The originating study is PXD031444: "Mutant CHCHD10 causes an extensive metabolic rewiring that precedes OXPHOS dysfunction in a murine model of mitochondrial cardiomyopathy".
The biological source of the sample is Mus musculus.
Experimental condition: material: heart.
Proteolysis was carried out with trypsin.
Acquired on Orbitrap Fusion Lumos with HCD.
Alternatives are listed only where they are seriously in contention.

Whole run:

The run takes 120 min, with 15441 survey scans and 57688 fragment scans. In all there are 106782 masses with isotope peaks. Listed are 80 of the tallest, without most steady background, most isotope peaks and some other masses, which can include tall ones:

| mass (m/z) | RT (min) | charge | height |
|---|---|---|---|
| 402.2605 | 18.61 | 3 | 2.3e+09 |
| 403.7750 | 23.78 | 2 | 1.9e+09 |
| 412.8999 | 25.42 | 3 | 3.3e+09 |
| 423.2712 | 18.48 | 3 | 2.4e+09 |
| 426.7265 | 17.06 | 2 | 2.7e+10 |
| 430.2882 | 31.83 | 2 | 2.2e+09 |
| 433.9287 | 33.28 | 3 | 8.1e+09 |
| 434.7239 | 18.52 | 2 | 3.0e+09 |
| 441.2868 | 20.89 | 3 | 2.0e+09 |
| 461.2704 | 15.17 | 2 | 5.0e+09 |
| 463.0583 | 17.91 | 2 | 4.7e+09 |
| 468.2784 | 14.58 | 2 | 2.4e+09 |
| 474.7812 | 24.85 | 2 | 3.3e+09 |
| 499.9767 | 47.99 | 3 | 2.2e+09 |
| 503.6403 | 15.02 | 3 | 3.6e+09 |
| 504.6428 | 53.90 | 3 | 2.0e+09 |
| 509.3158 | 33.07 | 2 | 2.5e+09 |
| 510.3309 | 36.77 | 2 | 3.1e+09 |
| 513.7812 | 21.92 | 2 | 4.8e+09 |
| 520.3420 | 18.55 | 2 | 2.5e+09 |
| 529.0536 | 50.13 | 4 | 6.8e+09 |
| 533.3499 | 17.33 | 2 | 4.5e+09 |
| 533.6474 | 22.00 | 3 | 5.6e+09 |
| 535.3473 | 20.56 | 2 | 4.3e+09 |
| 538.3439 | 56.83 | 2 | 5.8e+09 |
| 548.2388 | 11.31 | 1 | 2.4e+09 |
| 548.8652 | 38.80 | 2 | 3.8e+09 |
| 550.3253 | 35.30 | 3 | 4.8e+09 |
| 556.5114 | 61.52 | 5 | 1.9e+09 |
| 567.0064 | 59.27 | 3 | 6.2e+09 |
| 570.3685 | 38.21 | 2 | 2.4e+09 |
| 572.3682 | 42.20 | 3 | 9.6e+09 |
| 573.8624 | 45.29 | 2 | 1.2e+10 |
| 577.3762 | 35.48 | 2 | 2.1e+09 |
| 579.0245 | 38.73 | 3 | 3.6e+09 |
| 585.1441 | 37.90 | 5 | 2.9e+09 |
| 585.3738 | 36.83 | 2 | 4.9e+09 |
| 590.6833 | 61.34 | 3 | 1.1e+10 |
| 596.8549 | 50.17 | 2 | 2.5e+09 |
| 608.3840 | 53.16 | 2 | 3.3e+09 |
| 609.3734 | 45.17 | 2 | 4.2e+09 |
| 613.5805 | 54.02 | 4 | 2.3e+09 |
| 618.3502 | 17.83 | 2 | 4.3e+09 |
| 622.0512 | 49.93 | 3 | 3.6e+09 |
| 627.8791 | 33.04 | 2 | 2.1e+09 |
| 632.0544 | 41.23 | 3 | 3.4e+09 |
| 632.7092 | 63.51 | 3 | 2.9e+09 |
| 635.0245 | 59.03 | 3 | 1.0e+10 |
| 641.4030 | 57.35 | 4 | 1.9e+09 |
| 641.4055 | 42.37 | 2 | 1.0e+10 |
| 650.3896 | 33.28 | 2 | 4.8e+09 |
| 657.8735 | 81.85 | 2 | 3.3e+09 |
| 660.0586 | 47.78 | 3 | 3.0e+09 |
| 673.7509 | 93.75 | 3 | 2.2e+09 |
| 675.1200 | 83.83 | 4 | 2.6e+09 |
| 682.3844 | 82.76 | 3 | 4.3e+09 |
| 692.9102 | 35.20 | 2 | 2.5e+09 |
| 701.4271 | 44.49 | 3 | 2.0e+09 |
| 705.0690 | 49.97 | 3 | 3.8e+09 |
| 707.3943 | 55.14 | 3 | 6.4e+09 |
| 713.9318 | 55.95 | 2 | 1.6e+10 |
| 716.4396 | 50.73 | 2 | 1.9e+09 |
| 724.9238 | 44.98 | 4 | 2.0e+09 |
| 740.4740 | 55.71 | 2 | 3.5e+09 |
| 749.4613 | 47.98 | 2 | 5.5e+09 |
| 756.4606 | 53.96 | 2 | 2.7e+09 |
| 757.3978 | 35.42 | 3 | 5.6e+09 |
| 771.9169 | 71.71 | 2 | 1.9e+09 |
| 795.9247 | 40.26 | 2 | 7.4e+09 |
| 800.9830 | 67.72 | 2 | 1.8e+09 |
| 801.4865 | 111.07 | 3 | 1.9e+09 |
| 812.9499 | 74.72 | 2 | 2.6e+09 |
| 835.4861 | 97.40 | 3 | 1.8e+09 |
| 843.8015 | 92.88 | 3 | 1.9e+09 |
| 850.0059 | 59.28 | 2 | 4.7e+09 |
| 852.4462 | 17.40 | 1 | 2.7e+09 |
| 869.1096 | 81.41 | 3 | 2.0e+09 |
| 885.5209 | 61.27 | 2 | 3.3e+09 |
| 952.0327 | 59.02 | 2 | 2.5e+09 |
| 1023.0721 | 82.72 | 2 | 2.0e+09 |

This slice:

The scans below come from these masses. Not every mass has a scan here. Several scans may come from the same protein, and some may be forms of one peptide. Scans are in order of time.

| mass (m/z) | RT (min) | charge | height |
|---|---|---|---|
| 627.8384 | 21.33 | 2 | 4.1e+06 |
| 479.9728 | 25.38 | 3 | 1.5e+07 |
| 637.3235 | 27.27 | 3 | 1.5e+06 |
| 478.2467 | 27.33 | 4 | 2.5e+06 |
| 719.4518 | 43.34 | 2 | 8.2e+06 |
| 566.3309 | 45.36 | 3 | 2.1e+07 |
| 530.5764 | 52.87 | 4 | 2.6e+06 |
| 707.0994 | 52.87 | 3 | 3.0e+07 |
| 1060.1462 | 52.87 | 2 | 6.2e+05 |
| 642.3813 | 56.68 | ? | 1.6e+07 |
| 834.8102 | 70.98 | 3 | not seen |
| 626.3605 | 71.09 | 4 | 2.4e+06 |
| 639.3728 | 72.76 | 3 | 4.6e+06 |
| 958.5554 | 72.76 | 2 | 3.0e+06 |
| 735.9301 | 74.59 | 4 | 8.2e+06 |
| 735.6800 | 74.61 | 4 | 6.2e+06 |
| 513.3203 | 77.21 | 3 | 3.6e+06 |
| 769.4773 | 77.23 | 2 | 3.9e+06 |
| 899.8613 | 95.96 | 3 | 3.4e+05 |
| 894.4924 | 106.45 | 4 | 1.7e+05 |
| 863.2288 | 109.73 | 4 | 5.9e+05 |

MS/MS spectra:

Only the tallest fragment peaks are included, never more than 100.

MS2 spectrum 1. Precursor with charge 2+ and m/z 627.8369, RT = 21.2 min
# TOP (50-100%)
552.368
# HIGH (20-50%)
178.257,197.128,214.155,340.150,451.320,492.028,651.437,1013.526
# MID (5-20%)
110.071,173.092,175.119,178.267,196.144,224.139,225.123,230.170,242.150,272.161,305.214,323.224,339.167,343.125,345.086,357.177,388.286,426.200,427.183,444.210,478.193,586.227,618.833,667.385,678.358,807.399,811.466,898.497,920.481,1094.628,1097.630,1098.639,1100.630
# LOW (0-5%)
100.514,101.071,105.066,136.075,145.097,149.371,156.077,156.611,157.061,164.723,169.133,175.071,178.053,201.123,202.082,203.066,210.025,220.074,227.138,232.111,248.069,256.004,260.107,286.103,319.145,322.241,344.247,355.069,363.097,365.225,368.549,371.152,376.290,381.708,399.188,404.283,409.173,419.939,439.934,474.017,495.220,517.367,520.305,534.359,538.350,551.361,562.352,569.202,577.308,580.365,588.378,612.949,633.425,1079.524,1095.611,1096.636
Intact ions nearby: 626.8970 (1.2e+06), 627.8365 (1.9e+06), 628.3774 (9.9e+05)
Best hit: QLDSC[Carbamidomethyl]VTK[TMTpro], 0.99
Peak assignments: [(552.37, "y2"), (451.32, "y1"), (651.44, "y3"), (214.16, "a2"), (340.15, "b3-17"), (1013.53, "y6"), (427.18, "b4-17"), (339.17, "b3-18"), (225.12, "b2-17"), (811.47, "y4"), (618.83, "parent-18(2+)"), (898.50, "y5"), (426.20, "b4-18"), (305.21, "cleaved tag"), (242.15, "b2"), (345.09, "internal DSC[Carbamidomethyl]-18"), (224.14, "b2-18"), (444.21, "b4"), (357.18, "b3"), (586.23, "b5-18"), (203.07, "internal DS"), (101.07, "a1"), (248.07, "internal SC[Carbamidomethyl]"), (175.07, "internal DS-28"), (232.11, "internal C[Carbamidomethyl]V-28"), (633.43, "y3-18"), (363.10, "internal DSC[Carbamidomethyl]"), (201.12, "internal VT"), (534.36, "y2-18"), (260.11, "internal C[Carbamidomethyl]V"), (220.07, "internal SC[Carbamidomethyl]-28")]

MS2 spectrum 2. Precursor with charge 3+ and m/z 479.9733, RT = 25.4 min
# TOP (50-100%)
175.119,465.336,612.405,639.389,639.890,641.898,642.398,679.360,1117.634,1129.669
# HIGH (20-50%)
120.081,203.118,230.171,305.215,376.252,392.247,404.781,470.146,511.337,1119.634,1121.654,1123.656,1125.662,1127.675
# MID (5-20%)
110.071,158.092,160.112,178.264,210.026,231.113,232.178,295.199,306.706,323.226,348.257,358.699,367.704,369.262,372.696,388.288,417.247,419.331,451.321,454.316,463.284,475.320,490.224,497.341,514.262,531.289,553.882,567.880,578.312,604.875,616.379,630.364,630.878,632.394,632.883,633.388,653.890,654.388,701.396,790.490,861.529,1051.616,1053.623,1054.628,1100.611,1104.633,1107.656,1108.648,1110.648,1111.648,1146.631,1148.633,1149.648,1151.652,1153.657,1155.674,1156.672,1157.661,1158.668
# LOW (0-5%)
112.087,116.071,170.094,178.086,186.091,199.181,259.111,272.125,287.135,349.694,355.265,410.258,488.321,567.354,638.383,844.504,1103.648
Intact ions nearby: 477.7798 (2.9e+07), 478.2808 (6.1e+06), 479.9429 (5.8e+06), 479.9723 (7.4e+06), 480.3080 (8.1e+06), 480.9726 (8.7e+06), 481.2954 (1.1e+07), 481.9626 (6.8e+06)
Best hit: [TMTpro]-K[TMTpro]AVNLER, 0.90
Peak assignments: [(175.12, "y1"), (511.34, "b4(2+)"), (305.22, "cleaved tag"), (404.78, "b2(2+)"), (701.40, "y6"), (454.32, "b3(2+)"), (567.88, "b5(2+)"), (369.26, "b1(2+)"), (158.09, "y1-17"), (630.36, "y5"), (531.29, "y4"), (514.26, "y4-17"), (417.25, "y3"), (112.09, "imm. R-17"), (287.14, "y2-17")]

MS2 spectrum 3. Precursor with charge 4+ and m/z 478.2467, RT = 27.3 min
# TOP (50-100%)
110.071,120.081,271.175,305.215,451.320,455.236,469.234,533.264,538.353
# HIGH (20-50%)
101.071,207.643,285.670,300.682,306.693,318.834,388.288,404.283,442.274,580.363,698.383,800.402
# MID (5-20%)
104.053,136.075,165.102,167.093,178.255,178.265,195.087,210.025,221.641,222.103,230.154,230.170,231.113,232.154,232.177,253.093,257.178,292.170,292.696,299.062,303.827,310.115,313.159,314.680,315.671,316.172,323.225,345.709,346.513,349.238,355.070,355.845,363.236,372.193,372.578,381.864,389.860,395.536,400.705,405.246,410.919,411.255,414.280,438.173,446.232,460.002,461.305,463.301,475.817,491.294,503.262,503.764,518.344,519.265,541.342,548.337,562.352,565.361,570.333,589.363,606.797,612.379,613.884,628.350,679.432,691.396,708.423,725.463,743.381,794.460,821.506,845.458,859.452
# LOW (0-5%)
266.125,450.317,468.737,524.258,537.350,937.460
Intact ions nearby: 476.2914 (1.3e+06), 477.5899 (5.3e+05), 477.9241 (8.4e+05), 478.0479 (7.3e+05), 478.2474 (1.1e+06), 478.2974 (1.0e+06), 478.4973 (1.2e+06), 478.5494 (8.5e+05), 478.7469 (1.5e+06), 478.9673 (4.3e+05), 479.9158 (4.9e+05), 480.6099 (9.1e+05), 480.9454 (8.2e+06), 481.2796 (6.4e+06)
Best hit: [TMTpro]-WHDGHQFC[Carbamidomethyl]SK[TMTpro], 0.99
Peak assignments: [(451.32, "y1"), (110.07, "imm. H"), (538.35, "y2"), (120.08, "imm. F"), (469.23, "b5(2+)"), (305.22, "cleaved tag"), (533.26, "b6(2+)"), (698.38, "y3"), (101.07, "imm. Q"), (800.40, "b4"), (743.38, "b3"), (355.85, "b6(3+)"), (491.29, "b1"), (372.19, "b3(2+)"), (400.71, "b4(2+)"), (628.35, "b2"), (463.30, "a1"), (310.12, "internal HDG"), (845.46, "y4"), (314.68, "b2(2+)"), (313.16, "b5(3+)"), (438.17, "internal DGHQ"), (606.80, "b7(2+)"), (937.46, "b5"), (524.26, "b6-18(2+)")]

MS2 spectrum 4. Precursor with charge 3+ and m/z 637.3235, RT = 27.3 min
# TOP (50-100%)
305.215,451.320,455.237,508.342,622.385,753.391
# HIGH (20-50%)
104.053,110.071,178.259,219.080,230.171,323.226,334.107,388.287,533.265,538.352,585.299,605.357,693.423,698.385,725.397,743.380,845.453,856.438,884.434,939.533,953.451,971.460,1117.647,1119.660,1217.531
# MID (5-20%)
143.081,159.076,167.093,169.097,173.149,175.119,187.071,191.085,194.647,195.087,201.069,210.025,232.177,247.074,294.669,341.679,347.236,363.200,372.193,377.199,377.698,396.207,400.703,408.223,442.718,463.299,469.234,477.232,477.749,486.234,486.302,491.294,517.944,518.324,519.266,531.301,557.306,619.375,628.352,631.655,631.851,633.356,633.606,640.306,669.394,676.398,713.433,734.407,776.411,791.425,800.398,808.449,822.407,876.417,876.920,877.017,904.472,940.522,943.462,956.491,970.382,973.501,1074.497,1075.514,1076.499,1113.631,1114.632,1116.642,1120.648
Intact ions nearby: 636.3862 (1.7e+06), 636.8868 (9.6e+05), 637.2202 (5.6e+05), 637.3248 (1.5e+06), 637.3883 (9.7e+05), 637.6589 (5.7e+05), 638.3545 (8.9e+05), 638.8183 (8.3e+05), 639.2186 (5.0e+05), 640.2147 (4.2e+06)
Same neutral mass as scan 3, at another charge and at about the same time. Recurring here: scan 3's b4, b4(2+), b5(2+), b6(2+), y1, y2, y3 and y4.
Best hit: [TMTpro]-WHDGHQFC[Carbamidomethyl]SK[TMTpro], 0.90
Peak assignments: [(451.32, "y1"), (305.22, "cleaved tag"), (538.35, "y2"), (845.45, "y4"), (743.38, "b3"), (698.39, "y3"), (110.07, "imm. H"), (533.27, "b6(2+)"), (800.40, "b4"), (469.23, "b5(2+)"), (491.29, "b1"), (463.30, "a1"), (631.66, "parent-17(3+)"), (628.35, "b2"), (372.19, "b3(2+)"), (956.49, "y5-17"), (973.50, "y5"), (400.70, "b4(2+)")]

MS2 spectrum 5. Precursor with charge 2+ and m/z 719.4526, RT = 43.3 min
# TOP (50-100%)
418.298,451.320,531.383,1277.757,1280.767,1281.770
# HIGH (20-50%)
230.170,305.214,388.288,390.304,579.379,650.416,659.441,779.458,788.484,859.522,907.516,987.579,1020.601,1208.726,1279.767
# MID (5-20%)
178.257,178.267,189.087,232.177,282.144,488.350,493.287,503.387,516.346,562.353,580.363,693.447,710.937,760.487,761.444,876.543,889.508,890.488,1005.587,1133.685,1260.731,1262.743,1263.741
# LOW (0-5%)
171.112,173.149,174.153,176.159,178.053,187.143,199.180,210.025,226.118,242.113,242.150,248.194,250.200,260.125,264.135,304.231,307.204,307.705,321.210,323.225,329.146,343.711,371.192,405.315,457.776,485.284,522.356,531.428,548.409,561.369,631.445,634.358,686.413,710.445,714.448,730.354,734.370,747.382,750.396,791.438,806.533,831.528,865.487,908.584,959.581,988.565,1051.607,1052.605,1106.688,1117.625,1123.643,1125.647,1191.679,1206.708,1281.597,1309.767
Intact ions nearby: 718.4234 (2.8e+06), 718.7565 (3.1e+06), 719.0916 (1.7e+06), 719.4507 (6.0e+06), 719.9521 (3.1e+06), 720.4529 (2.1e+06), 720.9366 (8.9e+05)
Best hit: [TMTpro]-LIQEAQK[TMTpro], 0.50; [TMTpro]-ILQEAQK[TMTpro], 0.50
I/L variants: identical fragment masses.
Peak assignments (top candidate): [(418.30, "b1"), (451.32, "y1"), (531.38, "b2"), (305.21, "cleaved tag"), (788.48, "b4"), (907.52, "y5"), (650.42, "y3"), (1020.60, "y6"), (859.52, "b5"), (659.44, "b3"), (987.58, "b6"), (390.30, "a1"), (779.46, "y4"), (579.38, "y2"), (890.49, "y5-17"), (710.94, "parent-17(2+)"), (562.35, "y2-17"), (503.39, "a2"), (760.49, "a4"), (761.44, "y4-18"), (889.51, "y5-18"), (959.58, "a6"), (631.45, "a3"), (561.37, "y2-18"), (329.15, "internal QEA"), (831.53, "a5"), (710.45, "parent-18(2+)"), (242.15, "internal IQ"), (371.19, "internal IQE")]

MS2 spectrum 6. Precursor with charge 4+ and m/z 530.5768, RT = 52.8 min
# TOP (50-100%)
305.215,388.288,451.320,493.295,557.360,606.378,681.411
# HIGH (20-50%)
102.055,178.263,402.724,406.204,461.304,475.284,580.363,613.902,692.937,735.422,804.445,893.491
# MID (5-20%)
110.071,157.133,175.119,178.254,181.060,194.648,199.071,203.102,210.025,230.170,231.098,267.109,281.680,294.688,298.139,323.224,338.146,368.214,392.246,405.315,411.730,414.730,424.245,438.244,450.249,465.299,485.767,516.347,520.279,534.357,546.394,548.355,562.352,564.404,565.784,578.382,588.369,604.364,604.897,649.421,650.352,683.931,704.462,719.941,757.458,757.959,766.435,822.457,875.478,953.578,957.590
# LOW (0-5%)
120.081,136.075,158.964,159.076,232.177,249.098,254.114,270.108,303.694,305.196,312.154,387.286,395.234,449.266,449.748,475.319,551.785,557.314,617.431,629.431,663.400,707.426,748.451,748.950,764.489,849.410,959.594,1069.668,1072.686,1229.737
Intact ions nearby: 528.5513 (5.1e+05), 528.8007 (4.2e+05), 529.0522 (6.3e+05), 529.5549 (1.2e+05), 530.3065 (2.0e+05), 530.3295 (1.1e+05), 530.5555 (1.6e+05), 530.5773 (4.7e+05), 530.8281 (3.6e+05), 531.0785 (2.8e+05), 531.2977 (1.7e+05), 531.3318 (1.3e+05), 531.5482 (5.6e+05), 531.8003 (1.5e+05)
Best hit: [TMTpro]-STIESALK[TMTpro]TEK[TMTpro], 0.99
Peak assignments: [(451.32, "y1"), (493.30, "b2"), (606.38, "b3"), (681.41, "y3"), (305.22, "cleaved tag"), (557.36, "y4(2+)"), (735.42, "b4"), (580.36, "y2"), (893.49, "b6"), (804.45, "b5-18"), (613.90, "y5(2+)"), (475.28, "b2-18"), (692.94, "y7(2+)"), (102.06, "imm. E"), (822.46, "b5"), (875.48, "b6-18"), (578.38, "a3"), (392.25, "b1"), (546.39, "internal LK[TMTpro]"), (562.35, "y2-18"), (516.35, "internal K[TMTpro]T-18"), (588.37, "b3-18"), (757.96, "y8(2+) iso1"), (757.46, "y8(2+)"), (649.42, "y6(2+)"), (683.93, "y7-18(2+)"), (465.30, "a2"), (719.94, "b8(2+)"), (548.36, "y4-18(2+)"), (203.10, "internal TE-28"), (534.36, "internal K[TMTpro]T"), (704.46, "internal SALK[TMTpro]"), (604.90, "y5-18(2+)"), (281.68, "y2-18(2+)"), (231.10, "internal TE"), (663.40, "y3-18"), (707.43, "a4"), (159.08, "internal SA"), (748.95, "y8-17(2+)"), (748.45, "y8-18(2+)"), (617.43, "internal ALK[TMTpro]")]

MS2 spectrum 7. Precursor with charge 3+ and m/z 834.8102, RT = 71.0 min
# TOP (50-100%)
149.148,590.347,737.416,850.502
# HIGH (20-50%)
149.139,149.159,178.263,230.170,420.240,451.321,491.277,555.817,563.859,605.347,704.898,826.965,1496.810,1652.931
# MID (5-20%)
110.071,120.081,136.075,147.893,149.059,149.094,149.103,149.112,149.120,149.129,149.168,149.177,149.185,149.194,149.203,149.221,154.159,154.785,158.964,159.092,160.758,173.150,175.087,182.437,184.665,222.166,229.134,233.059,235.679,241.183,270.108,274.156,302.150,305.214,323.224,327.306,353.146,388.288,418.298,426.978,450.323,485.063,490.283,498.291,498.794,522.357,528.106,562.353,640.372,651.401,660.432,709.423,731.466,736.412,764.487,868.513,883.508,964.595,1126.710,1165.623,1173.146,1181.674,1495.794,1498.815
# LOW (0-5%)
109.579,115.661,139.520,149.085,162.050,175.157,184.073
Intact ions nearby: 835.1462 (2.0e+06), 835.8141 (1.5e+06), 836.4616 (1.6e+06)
Best hit: [TMTpro]-DAVFIPAGWDNEK[TMTpro]K[TMTpro], 0.99
Peak assignments: [(737.42, "b4"), (590.35, "b3"), (850.50, "b5"), (451.32, "y1"), (491.28, "b2"), (420.24, "b1"), (1652.93, "y9"), (563.86, "y4(2+)"), (826.97, "y9(2+)"), (120.08, "imm. F"), (562.35, "a3"), (305.21, "cleaved tag"), (883.51, "y10(2+)"), (1126.71, "y4"), (159.09, "imm. W"), (709.42, "a4")]

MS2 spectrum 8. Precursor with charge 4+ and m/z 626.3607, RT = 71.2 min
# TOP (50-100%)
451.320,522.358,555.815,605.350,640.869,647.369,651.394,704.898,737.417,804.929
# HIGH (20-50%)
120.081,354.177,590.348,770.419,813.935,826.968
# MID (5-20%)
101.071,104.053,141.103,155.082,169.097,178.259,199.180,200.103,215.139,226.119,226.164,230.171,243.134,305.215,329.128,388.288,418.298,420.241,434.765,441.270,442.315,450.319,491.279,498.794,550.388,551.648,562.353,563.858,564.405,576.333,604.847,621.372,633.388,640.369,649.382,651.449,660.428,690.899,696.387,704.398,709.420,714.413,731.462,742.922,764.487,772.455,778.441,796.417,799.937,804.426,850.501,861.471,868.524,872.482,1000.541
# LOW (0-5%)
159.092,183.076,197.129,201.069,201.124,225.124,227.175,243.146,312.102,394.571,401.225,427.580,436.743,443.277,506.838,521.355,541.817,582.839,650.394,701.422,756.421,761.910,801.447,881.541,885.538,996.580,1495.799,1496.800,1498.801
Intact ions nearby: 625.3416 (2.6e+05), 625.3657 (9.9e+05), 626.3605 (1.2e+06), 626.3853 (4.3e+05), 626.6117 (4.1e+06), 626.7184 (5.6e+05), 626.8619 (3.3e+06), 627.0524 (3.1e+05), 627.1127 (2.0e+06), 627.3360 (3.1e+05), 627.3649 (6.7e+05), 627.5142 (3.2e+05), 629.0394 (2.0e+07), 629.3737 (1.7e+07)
Same neutral mass as scan 7, at another charge and at about the same time. The peaks in common include scan 7's b1, b2, b3, b4, b5, y1, y4(2+) and y9(2+).
Best hit: [TMTpro]-DAVFIPAGWDNEK[TMTpro]K[TMTpro], 0.99
Peak assignments: [(451.32, "y1"), (737.42, "b4"), (590.35, "b3"), (826.97, "y9(2+)"), (120.08, "imm. F"), (850.50, "b5"), (742.92, "y7(2+)"), (491.28, "b2"), (621.37, "y5(2+)"), (226.12, "internal PAG"), (305.22, "cleaved tag"), (563.86, "y4(2+)"), (551.65, "y9(3+)"), (778.44, "y8(2+)"), (709.42, "a4"), (420.24, "b1"), (442.32, "y2(2+)"), (226.16, "y1(2+)"), (714.41, "y6(2+)"), (562.35, "a3"), (159.09, "imm. W"), (506.84, "y3(2+)")]

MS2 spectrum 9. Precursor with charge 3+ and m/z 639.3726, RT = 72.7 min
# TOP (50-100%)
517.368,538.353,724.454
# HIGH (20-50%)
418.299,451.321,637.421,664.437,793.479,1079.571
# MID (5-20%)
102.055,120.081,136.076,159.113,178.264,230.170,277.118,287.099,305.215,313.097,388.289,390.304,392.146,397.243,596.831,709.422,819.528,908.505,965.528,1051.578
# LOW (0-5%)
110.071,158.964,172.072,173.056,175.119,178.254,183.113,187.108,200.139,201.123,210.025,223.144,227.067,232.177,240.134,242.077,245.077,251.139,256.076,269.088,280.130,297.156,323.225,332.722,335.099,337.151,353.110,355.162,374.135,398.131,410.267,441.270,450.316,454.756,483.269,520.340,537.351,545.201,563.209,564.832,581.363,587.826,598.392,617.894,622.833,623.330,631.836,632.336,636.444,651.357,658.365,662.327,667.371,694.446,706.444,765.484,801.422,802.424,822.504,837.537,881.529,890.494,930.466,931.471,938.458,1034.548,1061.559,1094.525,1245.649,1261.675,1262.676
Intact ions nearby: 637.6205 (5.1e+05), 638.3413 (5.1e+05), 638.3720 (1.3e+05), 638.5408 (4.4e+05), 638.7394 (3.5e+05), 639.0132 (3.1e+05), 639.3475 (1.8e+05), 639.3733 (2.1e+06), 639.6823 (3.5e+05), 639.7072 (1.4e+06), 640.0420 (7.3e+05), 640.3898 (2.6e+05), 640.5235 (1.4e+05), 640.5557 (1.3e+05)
Best hit: [TMTpro]-IVFEDGNISVSK[TMTpro], 0.99
Peak assignments: [(538.35, "y2"), (517.37, "b2"), (724.45, "y4"), (1079.57, "b7"), (664.44, "b3"), (418.30, "b1"), (451.32, "y1"), (637.42, "y3"), (793.48, "b4"), (120.08, "imm. F"), (965.53, "b6"), (908.51, "b5"), (392.15, "internal FED"), (305.22, "cleaved tag"), (1051.58, "a7"), (287.10, "internal DGN"), (390.30, "a1"), (277.12, "internal FE"), (819.53, "y5-18"), (159.11, "internal SV-28"), (102.06, "imm. E"), (172.07, "internal GN"), (245.08, "internal ED"), (227.07, "internal ED-18"), (1061.56, "b7-18"), (410.27, "y5-18(2+)"), (636.44, "a3"), (187.11, "internal SV"), (1262.68, "b9-18 iso1"), (837.54, "y5"), (173.06, "internal DG"), (201.12, "internal IS"), (765.48, "a4"), (1261.68, "b9-18"), (706.44, "y4-18"), (890.49, "b5-18"), (520.34, "y2-18"), (183.11, "internal IS-18"), (374.14, "internal FED-18")]

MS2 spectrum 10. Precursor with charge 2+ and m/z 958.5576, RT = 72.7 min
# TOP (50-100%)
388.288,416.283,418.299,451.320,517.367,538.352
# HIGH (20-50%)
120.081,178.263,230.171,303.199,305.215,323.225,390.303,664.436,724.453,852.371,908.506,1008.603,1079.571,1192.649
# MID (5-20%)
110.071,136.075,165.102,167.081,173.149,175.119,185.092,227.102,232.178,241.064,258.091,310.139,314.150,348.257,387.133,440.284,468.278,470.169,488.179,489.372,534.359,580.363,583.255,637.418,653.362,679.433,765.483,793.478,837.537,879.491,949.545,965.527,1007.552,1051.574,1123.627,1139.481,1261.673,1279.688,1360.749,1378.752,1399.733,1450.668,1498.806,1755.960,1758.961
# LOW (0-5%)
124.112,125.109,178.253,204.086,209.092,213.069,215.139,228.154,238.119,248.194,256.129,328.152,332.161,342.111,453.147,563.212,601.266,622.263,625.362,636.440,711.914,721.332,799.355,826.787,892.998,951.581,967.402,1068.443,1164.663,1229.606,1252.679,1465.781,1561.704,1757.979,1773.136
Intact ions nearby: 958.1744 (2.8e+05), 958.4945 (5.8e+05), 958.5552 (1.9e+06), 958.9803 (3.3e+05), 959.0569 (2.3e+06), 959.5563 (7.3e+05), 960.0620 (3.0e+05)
The same neutral mass as scan 9, at another charge and at about the same time. The peaks in common include scan 9's b5, b6, b7, y1, y2, y3, y4 and y5.
Best hit: [TMTpro]-IVFEDGNISVSK[TMTpro], 0.99
Peak assignments: [(418.30, "b1"), (538.35, "y2"), (451.32, "y1"), (517.37, "b2"), (305.22, "cleaved tag"), (724.45, "y4"), (390.30, "a1"), (1079.57, "b7"), (908.51, "b5"), (1008.60, "y7"), (1192.65, "b8"), (120.08, "imm. F"), (664.44, "b3"), (637.42, "y3"), (793.48, "b4"), (1498.81, "y11"), (1399.73, "y10"), (1051.57, "a7"), (1123.63, "y8"), (1261.67, "b9-18"), (1279.69, "b9"), (837.54, "y5"), (965.53, "b6"), (1360.75, "b10-18"), (489.37, "a2"), (1378.75, "b10"), (765.48, "a4"), (949.55, "parent-18(2+)"), (636.44, "a3"), (951.58, "y6"), (1164.66, "a8"), (1465.78, "b11"), (1252.68, "y9")]

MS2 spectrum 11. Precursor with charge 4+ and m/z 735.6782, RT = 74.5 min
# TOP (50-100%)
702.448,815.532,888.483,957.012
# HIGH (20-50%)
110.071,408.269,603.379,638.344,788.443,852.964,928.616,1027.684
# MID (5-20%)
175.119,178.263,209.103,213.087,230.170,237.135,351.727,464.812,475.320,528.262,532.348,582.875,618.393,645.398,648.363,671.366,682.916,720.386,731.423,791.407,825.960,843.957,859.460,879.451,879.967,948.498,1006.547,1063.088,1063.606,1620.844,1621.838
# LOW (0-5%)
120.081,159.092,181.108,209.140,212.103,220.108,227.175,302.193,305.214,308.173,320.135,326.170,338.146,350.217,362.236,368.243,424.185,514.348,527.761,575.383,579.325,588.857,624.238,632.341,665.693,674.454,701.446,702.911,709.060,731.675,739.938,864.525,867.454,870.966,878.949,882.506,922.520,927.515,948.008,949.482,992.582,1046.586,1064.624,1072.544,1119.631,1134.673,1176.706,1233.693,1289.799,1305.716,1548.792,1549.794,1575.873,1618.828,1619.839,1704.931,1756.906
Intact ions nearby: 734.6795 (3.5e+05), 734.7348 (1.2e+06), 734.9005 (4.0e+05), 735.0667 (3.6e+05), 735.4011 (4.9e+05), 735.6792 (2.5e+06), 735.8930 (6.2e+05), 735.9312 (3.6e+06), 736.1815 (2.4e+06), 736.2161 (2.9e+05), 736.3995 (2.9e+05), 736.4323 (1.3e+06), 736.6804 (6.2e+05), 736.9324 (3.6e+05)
Best hit: [TMTpro]-GLGAVILVHAENGDLIAQEQK[TMTpro]R, 0.99
Peak assignments: [(702.45, "b5"), (888.48, "y13(2+)"), (815.53, "b6"), (957.01, "y14(2+)"), (928.62, "b7"), (852.96, "y12(2+)"), (603.38, "b4"), (638.34, "y14(3+)"), (110.07, "imm. H"), (1027.68, "b8"), (788.44, "y11(2+)"), (1006.55, "y15(2+)"), (731.42, "y10(2+)"), (645.40, "y8(2+)"), (582.88, "b9(2+)"), (209.10, "internal HA"), (1063.09, "y16(2+)"), (618.39, "b10(2+)"), (175.12, "y1"), (825.96, "b14(2+)"), (948.50, "y14-17(2+)"), (879.97, "y13-17(2+)"), (843.96, "y12-18(2+)"), (237.14, "internal VH"), (682.92, "b11(2+)"), (671.37, "y15(3+)"), (475.32, "b2"), (1176.71, "y7"), (992.58, "y5"), (882.51, "b15(2+)"), (181.11, "internal HA-28"), (1119.63, "y17(2+)"), (320.14, "internal HAE-18"), (1289.80, "y8"), (674.45, "a5"), (338.15, "internal HAE"), (709.06, "y16(3+)"), (308.17, "internal VHA"), (948.01, "y14-18(2+)"), (702.91, "y9(2+)"), (368.24, "y3(2+)"), (1704.93, "y12"), (575.38, "a4"), (739.94, "b12(2+)"), (588.86, "y7(2+)"), (864.53, "y4"), (350.22, "internal LVH"), (209.14, "internal VH-28"), (227.18, "internal IL"), (305.21, "cleaved tag"), (362.24, "b1"), (1575.87, "y11"), (1046.59, "y6-17")]

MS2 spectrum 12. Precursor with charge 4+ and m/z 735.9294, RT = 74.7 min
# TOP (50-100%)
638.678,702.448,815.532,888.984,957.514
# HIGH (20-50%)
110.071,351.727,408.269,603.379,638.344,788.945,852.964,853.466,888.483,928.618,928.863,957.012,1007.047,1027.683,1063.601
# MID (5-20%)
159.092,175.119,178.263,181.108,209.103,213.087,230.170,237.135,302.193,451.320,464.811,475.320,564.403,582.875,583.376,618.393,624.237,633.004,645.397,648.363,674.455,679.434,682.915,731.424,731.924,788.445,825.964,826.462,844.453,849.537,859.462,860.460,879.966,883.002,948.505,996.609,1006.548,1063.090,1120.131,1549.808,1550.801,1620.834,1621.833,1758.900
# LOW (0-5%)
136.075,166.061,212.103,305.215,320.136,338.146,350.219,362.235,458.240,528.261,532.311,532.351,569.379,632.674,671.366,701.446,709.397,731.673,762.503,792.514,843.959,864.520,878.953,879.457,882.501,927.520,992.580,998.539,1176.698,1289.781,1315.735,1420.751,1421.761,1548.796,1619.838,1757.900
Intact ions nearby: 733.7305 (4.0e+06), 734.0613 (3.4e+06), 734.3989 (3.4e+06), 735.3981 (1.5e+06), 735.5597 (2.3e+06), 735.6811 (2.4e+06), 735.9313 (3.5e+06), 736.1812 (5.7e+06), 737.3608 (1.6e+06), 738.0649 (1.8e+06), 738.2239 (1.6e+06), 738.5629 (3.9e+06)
Best hit: [TMTpro]-GLGAVILVHAENGDLIAQEQK[TMTpro]R with an M+1 precursor, 0.90
Peak assignments: [(702.45, "b5"), (888.98, "y13(2+) iso1"), (957.51, "y14(2+) iso1"), (815.53, "b6"), (638.68, "y14(3+) iso1"), (110.07, "imm. H"), (853.47, "y12(2+) iso1"), (603.38, "b4"), (888.48, "y13(2+)"), (928.62, "b7"), (957.01, "y14(2+)"), (852.96, "y12(2+)"), (1027.68, "b8"), (1007.05, "y15(2+) iso1"), (638.34, "y14(3+)"), (788.95, "y11(2+) iso1"), (788.45, "y11(2+)"), (645.40, "y8(2+)"), (209.10, "internal HA"), (731.92, "y10(2+) iso1"), (583.38, "b9(2+) iso1"), (582.88, "b9(2+)"), (1006.55, "y15(2+)"), (826.46, "b14(2+) iso1"), (618.39, "b10(2+)"), (175.12, "y1"), (731.42, "y10(2+)"), (879.97, "y13-17(2+)"), (825.96, "b14(2+)"), (237.14, "internal VH"), (883.00, "b15(2+) iso1"), (844.45, "y12-17(2+)"), (948.51, "y14-17(2+)"), (682.92, "b11(2+)"), (1063.09, "y16(2+)"), (181.11, "internal HA-28"), (475.32, "b2"), (674.46, "a5"), (320.14, "internal HAE-18"), (350.22, "internal LVH"), (864.52, "y4"), (1289.78, "y8"), (671.37, "y15(3+)"), (843.96, "y12-18(2+)"), (532.31, "y6(2+)"), (992.58, "y5"), (1176.70, "y7"), (338.15, "internal HAE"), (305.22, "cleaved tag"), (882.50, "b15(2+)"), (362.24, "b1")]

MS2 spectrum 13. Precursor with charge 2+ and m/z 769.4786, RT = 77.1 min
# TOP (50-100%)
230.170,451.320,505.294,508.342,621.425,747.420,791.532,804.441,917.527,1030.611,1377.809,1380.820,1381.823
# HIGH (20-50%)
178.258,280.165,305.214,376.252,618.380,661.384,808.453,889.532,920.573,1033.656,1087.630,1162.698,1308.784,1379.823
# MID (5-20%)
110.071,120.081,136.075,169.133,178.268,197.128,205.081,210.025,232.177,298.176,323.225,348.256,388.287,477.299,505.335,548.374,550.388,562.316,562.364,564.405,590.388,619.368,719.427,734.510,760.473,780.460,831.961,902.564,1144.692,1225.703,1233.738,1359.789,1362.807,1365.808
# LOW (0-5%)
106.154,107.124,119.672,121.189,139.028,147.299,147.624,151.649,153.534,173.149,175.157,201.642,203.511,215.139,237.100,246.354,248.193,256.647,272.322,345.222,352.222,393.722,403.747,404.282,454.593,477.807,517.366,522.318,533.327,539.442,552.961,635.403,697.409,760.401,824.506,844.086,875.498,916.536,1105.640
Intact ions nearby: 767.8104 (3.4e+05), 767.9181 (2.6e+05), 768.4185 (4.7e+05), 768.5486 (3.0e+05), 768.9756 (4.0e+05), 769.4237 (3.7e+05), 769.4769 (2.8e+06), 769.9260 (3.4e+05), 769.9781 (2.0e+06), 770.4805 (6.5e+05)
Best hit: [TMTpro]-AELEGLLGK[TMTpro], 0.99
Peak assignments: [(508.34, "y2"), (917.53, "b6"), (791.53, "y5"), (505.29, "b2"), (621.43, "y3"), (804.44, "b5"), (1030.61, "b7"), (747.42, "b4"), (451.32, "y1"), (376.25, "b1"), (618.38, "b3"), (305.21, "cleaved tag"), (920.57, "y6"), (1033.66, "y7"), (1087.63, "b8"), (889.53, "a6"), (1162.70, "y8"), (760.47, "parent-18(2+)"), (348.26, "a1"), (734.51, "y4"), (477.30, "a2"), (719.43, "a4"), (590.39, "a3"), (902.56, "y6-18"), (1144.69, "y8-18")]

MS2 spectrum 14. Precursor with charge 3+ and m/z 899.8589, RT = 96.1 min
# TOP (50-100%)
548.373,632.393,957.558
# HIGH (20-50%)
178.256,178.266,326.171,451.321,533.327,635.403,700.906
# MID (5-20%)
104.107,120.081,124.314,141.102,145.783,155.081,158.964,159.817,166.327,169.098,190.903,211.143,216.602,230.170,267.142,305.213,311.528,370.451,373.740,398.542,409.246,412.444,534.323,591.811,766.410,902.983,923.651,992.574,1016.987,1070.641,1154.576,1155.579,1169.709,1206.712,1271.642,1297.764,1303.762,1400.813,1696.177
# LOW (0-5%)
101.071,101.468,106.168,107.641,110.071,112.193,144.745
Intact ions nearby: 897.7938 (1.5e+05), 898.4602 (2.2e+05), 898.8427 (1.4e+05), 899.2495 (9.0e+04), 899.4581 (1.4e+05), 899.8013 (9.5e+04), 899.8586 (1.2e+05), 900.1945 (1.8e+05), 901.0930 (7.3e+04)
Best hit: [TMTpro]-LDVPLDLVQPPTITQQSPK[TMTpro], 0.99
Peak assignments: [(632.39, "b3"), (957.56, "b6"), (548.37, "y2"), (700.91, "y10(2+)"), (326.17, "internal PLD"), (533.33, "b2"), (451.32, "y1"), (635.40, "y3"), (1070.64, "b7"), (1400.81, "y10"), (1297.76, "b9"), (409.25, "internal PPTI"), (1169.71, "b8"), (992.57, "y6"), (305.21, "cleaved tag"), (211.14, "internal PL"), (1206.71, "y8"), (1303.76, "y9"), (101.07, "imm. Q")]

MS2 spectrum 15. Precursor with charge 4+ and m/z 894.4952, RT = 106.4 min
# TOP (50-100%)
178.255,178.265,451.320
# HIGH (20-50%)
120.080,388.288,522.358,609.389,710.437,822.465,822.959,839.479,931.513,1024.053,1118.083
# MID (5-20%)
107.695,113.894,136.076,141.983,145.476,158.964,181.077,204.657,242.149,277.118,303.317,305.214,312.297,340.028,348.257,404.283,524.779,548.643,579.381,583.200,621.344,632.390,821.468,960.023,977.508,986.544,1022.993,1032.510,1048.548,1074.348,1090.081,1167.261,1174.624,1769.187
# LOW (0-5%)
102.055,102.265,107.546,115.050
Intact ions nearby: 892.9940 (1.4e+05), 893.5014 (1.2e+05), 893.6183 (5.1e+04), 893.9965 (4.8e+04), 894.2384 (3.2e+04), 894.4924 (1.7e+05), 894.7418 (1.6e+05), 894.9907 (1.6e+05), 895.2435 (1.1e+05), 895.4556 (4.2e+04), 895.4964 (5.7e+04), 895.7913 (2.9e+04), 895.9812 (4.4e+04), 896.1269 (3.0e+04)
Best hit: [TMTpro]-VVETEDAYK[TMTpro]FAGQMGIQLFETSAK[TMTpro], 0.90
Peak assignments: [(451.32, "y1"), (522.36, "y2"), (931.51, "b11(2+)"), (609.39, "y3"), (822.47, "b9(2+)"), (710.44, "y4"), (1024.05, "b13(2+)"), (1118.08, "b15(2+)"), (120.08, "imm. F"), (839.48, "y5"), (404.28, "b1"), (986.54, "y6"), (960.02, "b12(2+)"), (305.21, "cleaved tag"), (632.39, "b3"), (1048.55, "b7"), (977.51, "b6"), (242.15, "internal IQ"), (821.47, "y5-18"), (277.12, "internal FE"), (1174.62, "b16(2+)"), (136.08, "imm. Y"), (102.06, "imm. E")]

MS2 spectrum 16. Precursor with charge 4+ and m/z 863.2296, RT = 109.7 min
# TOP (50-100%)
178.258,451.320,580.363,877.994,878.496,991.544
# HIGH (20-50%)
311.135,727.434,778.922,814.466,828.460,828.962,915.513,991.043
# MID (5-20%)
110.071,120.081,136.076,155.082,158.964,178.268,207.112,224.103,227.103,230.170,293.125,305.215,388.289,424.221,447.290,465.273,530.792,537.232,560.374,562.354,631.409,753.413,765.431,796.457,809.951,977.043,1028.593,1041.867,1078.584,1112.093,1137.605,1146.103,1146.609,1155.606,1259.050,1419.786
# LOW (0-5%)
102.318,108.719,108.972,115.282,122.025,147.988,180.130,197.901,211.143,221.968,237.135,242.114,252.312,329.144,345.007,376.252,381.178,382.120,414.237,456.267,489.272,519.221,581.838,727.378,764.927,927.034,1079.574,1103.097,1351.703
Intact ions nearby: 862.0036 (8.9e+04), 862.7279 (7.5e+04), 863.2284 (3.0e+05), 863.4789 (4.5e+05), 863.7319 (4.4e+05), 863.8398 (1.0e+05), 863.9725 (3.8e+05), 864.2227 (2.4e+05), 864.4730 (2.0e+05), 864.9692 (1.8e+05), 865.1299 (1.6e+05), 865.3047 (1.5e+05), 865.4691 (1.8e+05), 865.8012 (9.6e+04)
Best hit: [TMTpro]-AALAGGTTMIIDHVVPEPGSSLLTSFEK[TMTpro], 0.99
Peak assignments: [(878.50, "b15(2+) iso1"), (877.99, "b15(2+)"), (580.36, "y2"), (991.54, "b17(2+) iso1"), (451.32, "y1"), (828.96, "b14(2+) iso1"), (814.47, "y4"), (727.43, "y3"), (828.46, "b14(2+)"), (778.92, "b13(2+)"), (915.51, "y5"), (991.04, "b17(2+)"), (1146.61, "b21-18(2+) iso1"), (110.07, "imm. H"), (1419.79, "b12"), (560.37, "b3"), (155.08, "internal PG"), (227.10, "internal PE"), (224.10, "internal PGS-18"), (120.08, "imm. F"), (1146.10, "b21-18(2+)"), (631.41, "b4"), (1028.59, "y6"), (562.35, "y2-18"), (305.22, "cleaved tag"), (447.29, "b2"), (1078.58, "b9"), (796.46, "y4-18"), (376.25, "b1"), (242.11, "internal PGS"), (381.18, "internal PEPG"), (329.14, "internal PGSS"), (237.14, "internal HV")]

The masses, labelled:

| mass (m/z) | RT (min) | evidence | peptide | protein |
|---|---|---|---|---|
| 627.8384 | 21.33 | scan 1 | QLDSC[Carbamidomethyl]VTK[TMTpro] | Fam136a |
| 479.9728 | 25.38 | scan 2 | [TMTpro]-K[TMTpro]AVNLER | Taco1 |
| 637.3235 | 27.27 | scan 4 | [TMTpro]-WHDGHQFC[Carbamidomethyl]SK[TMTpro] | Nudt13 |
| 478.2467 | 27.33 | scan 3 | [TMTpro]-WHDGHQFC[Carbamidomethyl]SK[TMTpro] | Nudt13 |
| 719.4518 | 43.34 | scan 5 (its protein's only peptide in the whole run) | [TMTpro]-LIQEAQK[TMTpro] (I or L uncertain) | Phospho1 (rests on one peptide) |
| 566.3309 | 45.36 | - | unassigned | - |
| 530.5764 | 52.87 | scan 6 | [TMTpro]-STIESALK[TMTpro]TEK[TMTpro] | Taco1 |
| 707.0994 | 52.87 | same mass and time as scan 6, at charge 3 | [TMTpro]-STIESALK[TMTpro]TEK[TMTpro] | Taco1 |
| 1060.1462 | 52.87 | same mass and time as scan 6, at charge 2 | [TMTpro]-STIESALK[TMTpro]TEK[TMTpro] | Taco1 |
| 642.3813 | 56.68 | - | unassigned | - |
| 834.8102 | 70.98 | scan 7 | [TMTpro]-DAVFIPAGWDNEK[TMTpro]K[TMTpro] | Dync1li2 |
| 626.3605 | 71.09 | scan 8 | [TMTpro]-DAVFIPAGWDNEK[TMTpro]K[TMTpro] | Dync1li2 |
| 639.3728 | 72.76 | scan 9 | [TMTpro]-IVFEDGNISVSK[TMTpro] | Crmp1 |
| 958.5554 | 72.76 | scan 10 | [TMTpro]-IVFEDGNISVSK[TMTpro] | Crmp1 |
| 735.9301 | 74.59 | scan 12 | [TMTpro]-GLGAVILVHAENGDLIAQEQK[TMTpro]R with an M+1 precursor | Crmp1 |
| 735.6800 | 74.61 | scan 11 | [TMTpro]-GLGAVILVHAENGDLIAQEQK[TMTpro]R | Crmp1 |
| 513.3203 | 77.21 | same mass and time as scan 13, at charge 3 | [TMTpro]-AELEGLLGK[TMTpro] | Nudt13 |
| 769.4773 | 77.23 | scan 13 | [TMTpro]-AELEGLLGK[TMTpro] | Nudt13 |
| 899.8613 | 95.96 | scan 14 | [TMTpro]-LDVPLDLVQPPTITQQSPK[TMTpro] | Nrcam |
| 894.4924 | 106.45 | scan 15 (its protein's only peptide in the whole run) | [TMTpro]-VVETEDAYK[TMTpro]FAGQMGIQLFETSAK[TMTpro] | Rab35 (rests on one peptide) |
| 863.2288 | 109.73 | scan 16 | [TMTpro]-AALAGGTTMIIDHVVPEPGSSLLTSFEK[TMTpro] | Crmp1 |

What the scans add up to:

- Scans 2 and 6: 2 peptides of Translational activator of cytochrome c oxidase 1 (Taco1, Q8K0Z7). These scans cover residues 117-127 and 196-202 of its 294 residues.
- Scans 3, 4 and 13: 2 peptides of NAD(P)H pyrophosphatase NUDT13, mitochondrial (Nudt13, Q8JZU0). These scans cover residues 74-82 and 162-171 of its 352 residues.
- Scans 9, 10, 11, 12 and 16: 3 peptides of Dihydropyrimidinase-related protein 1 (Crmp1, P97427). These scans cover residues 95-122, 190-211 and 452-463 of its 572 residues.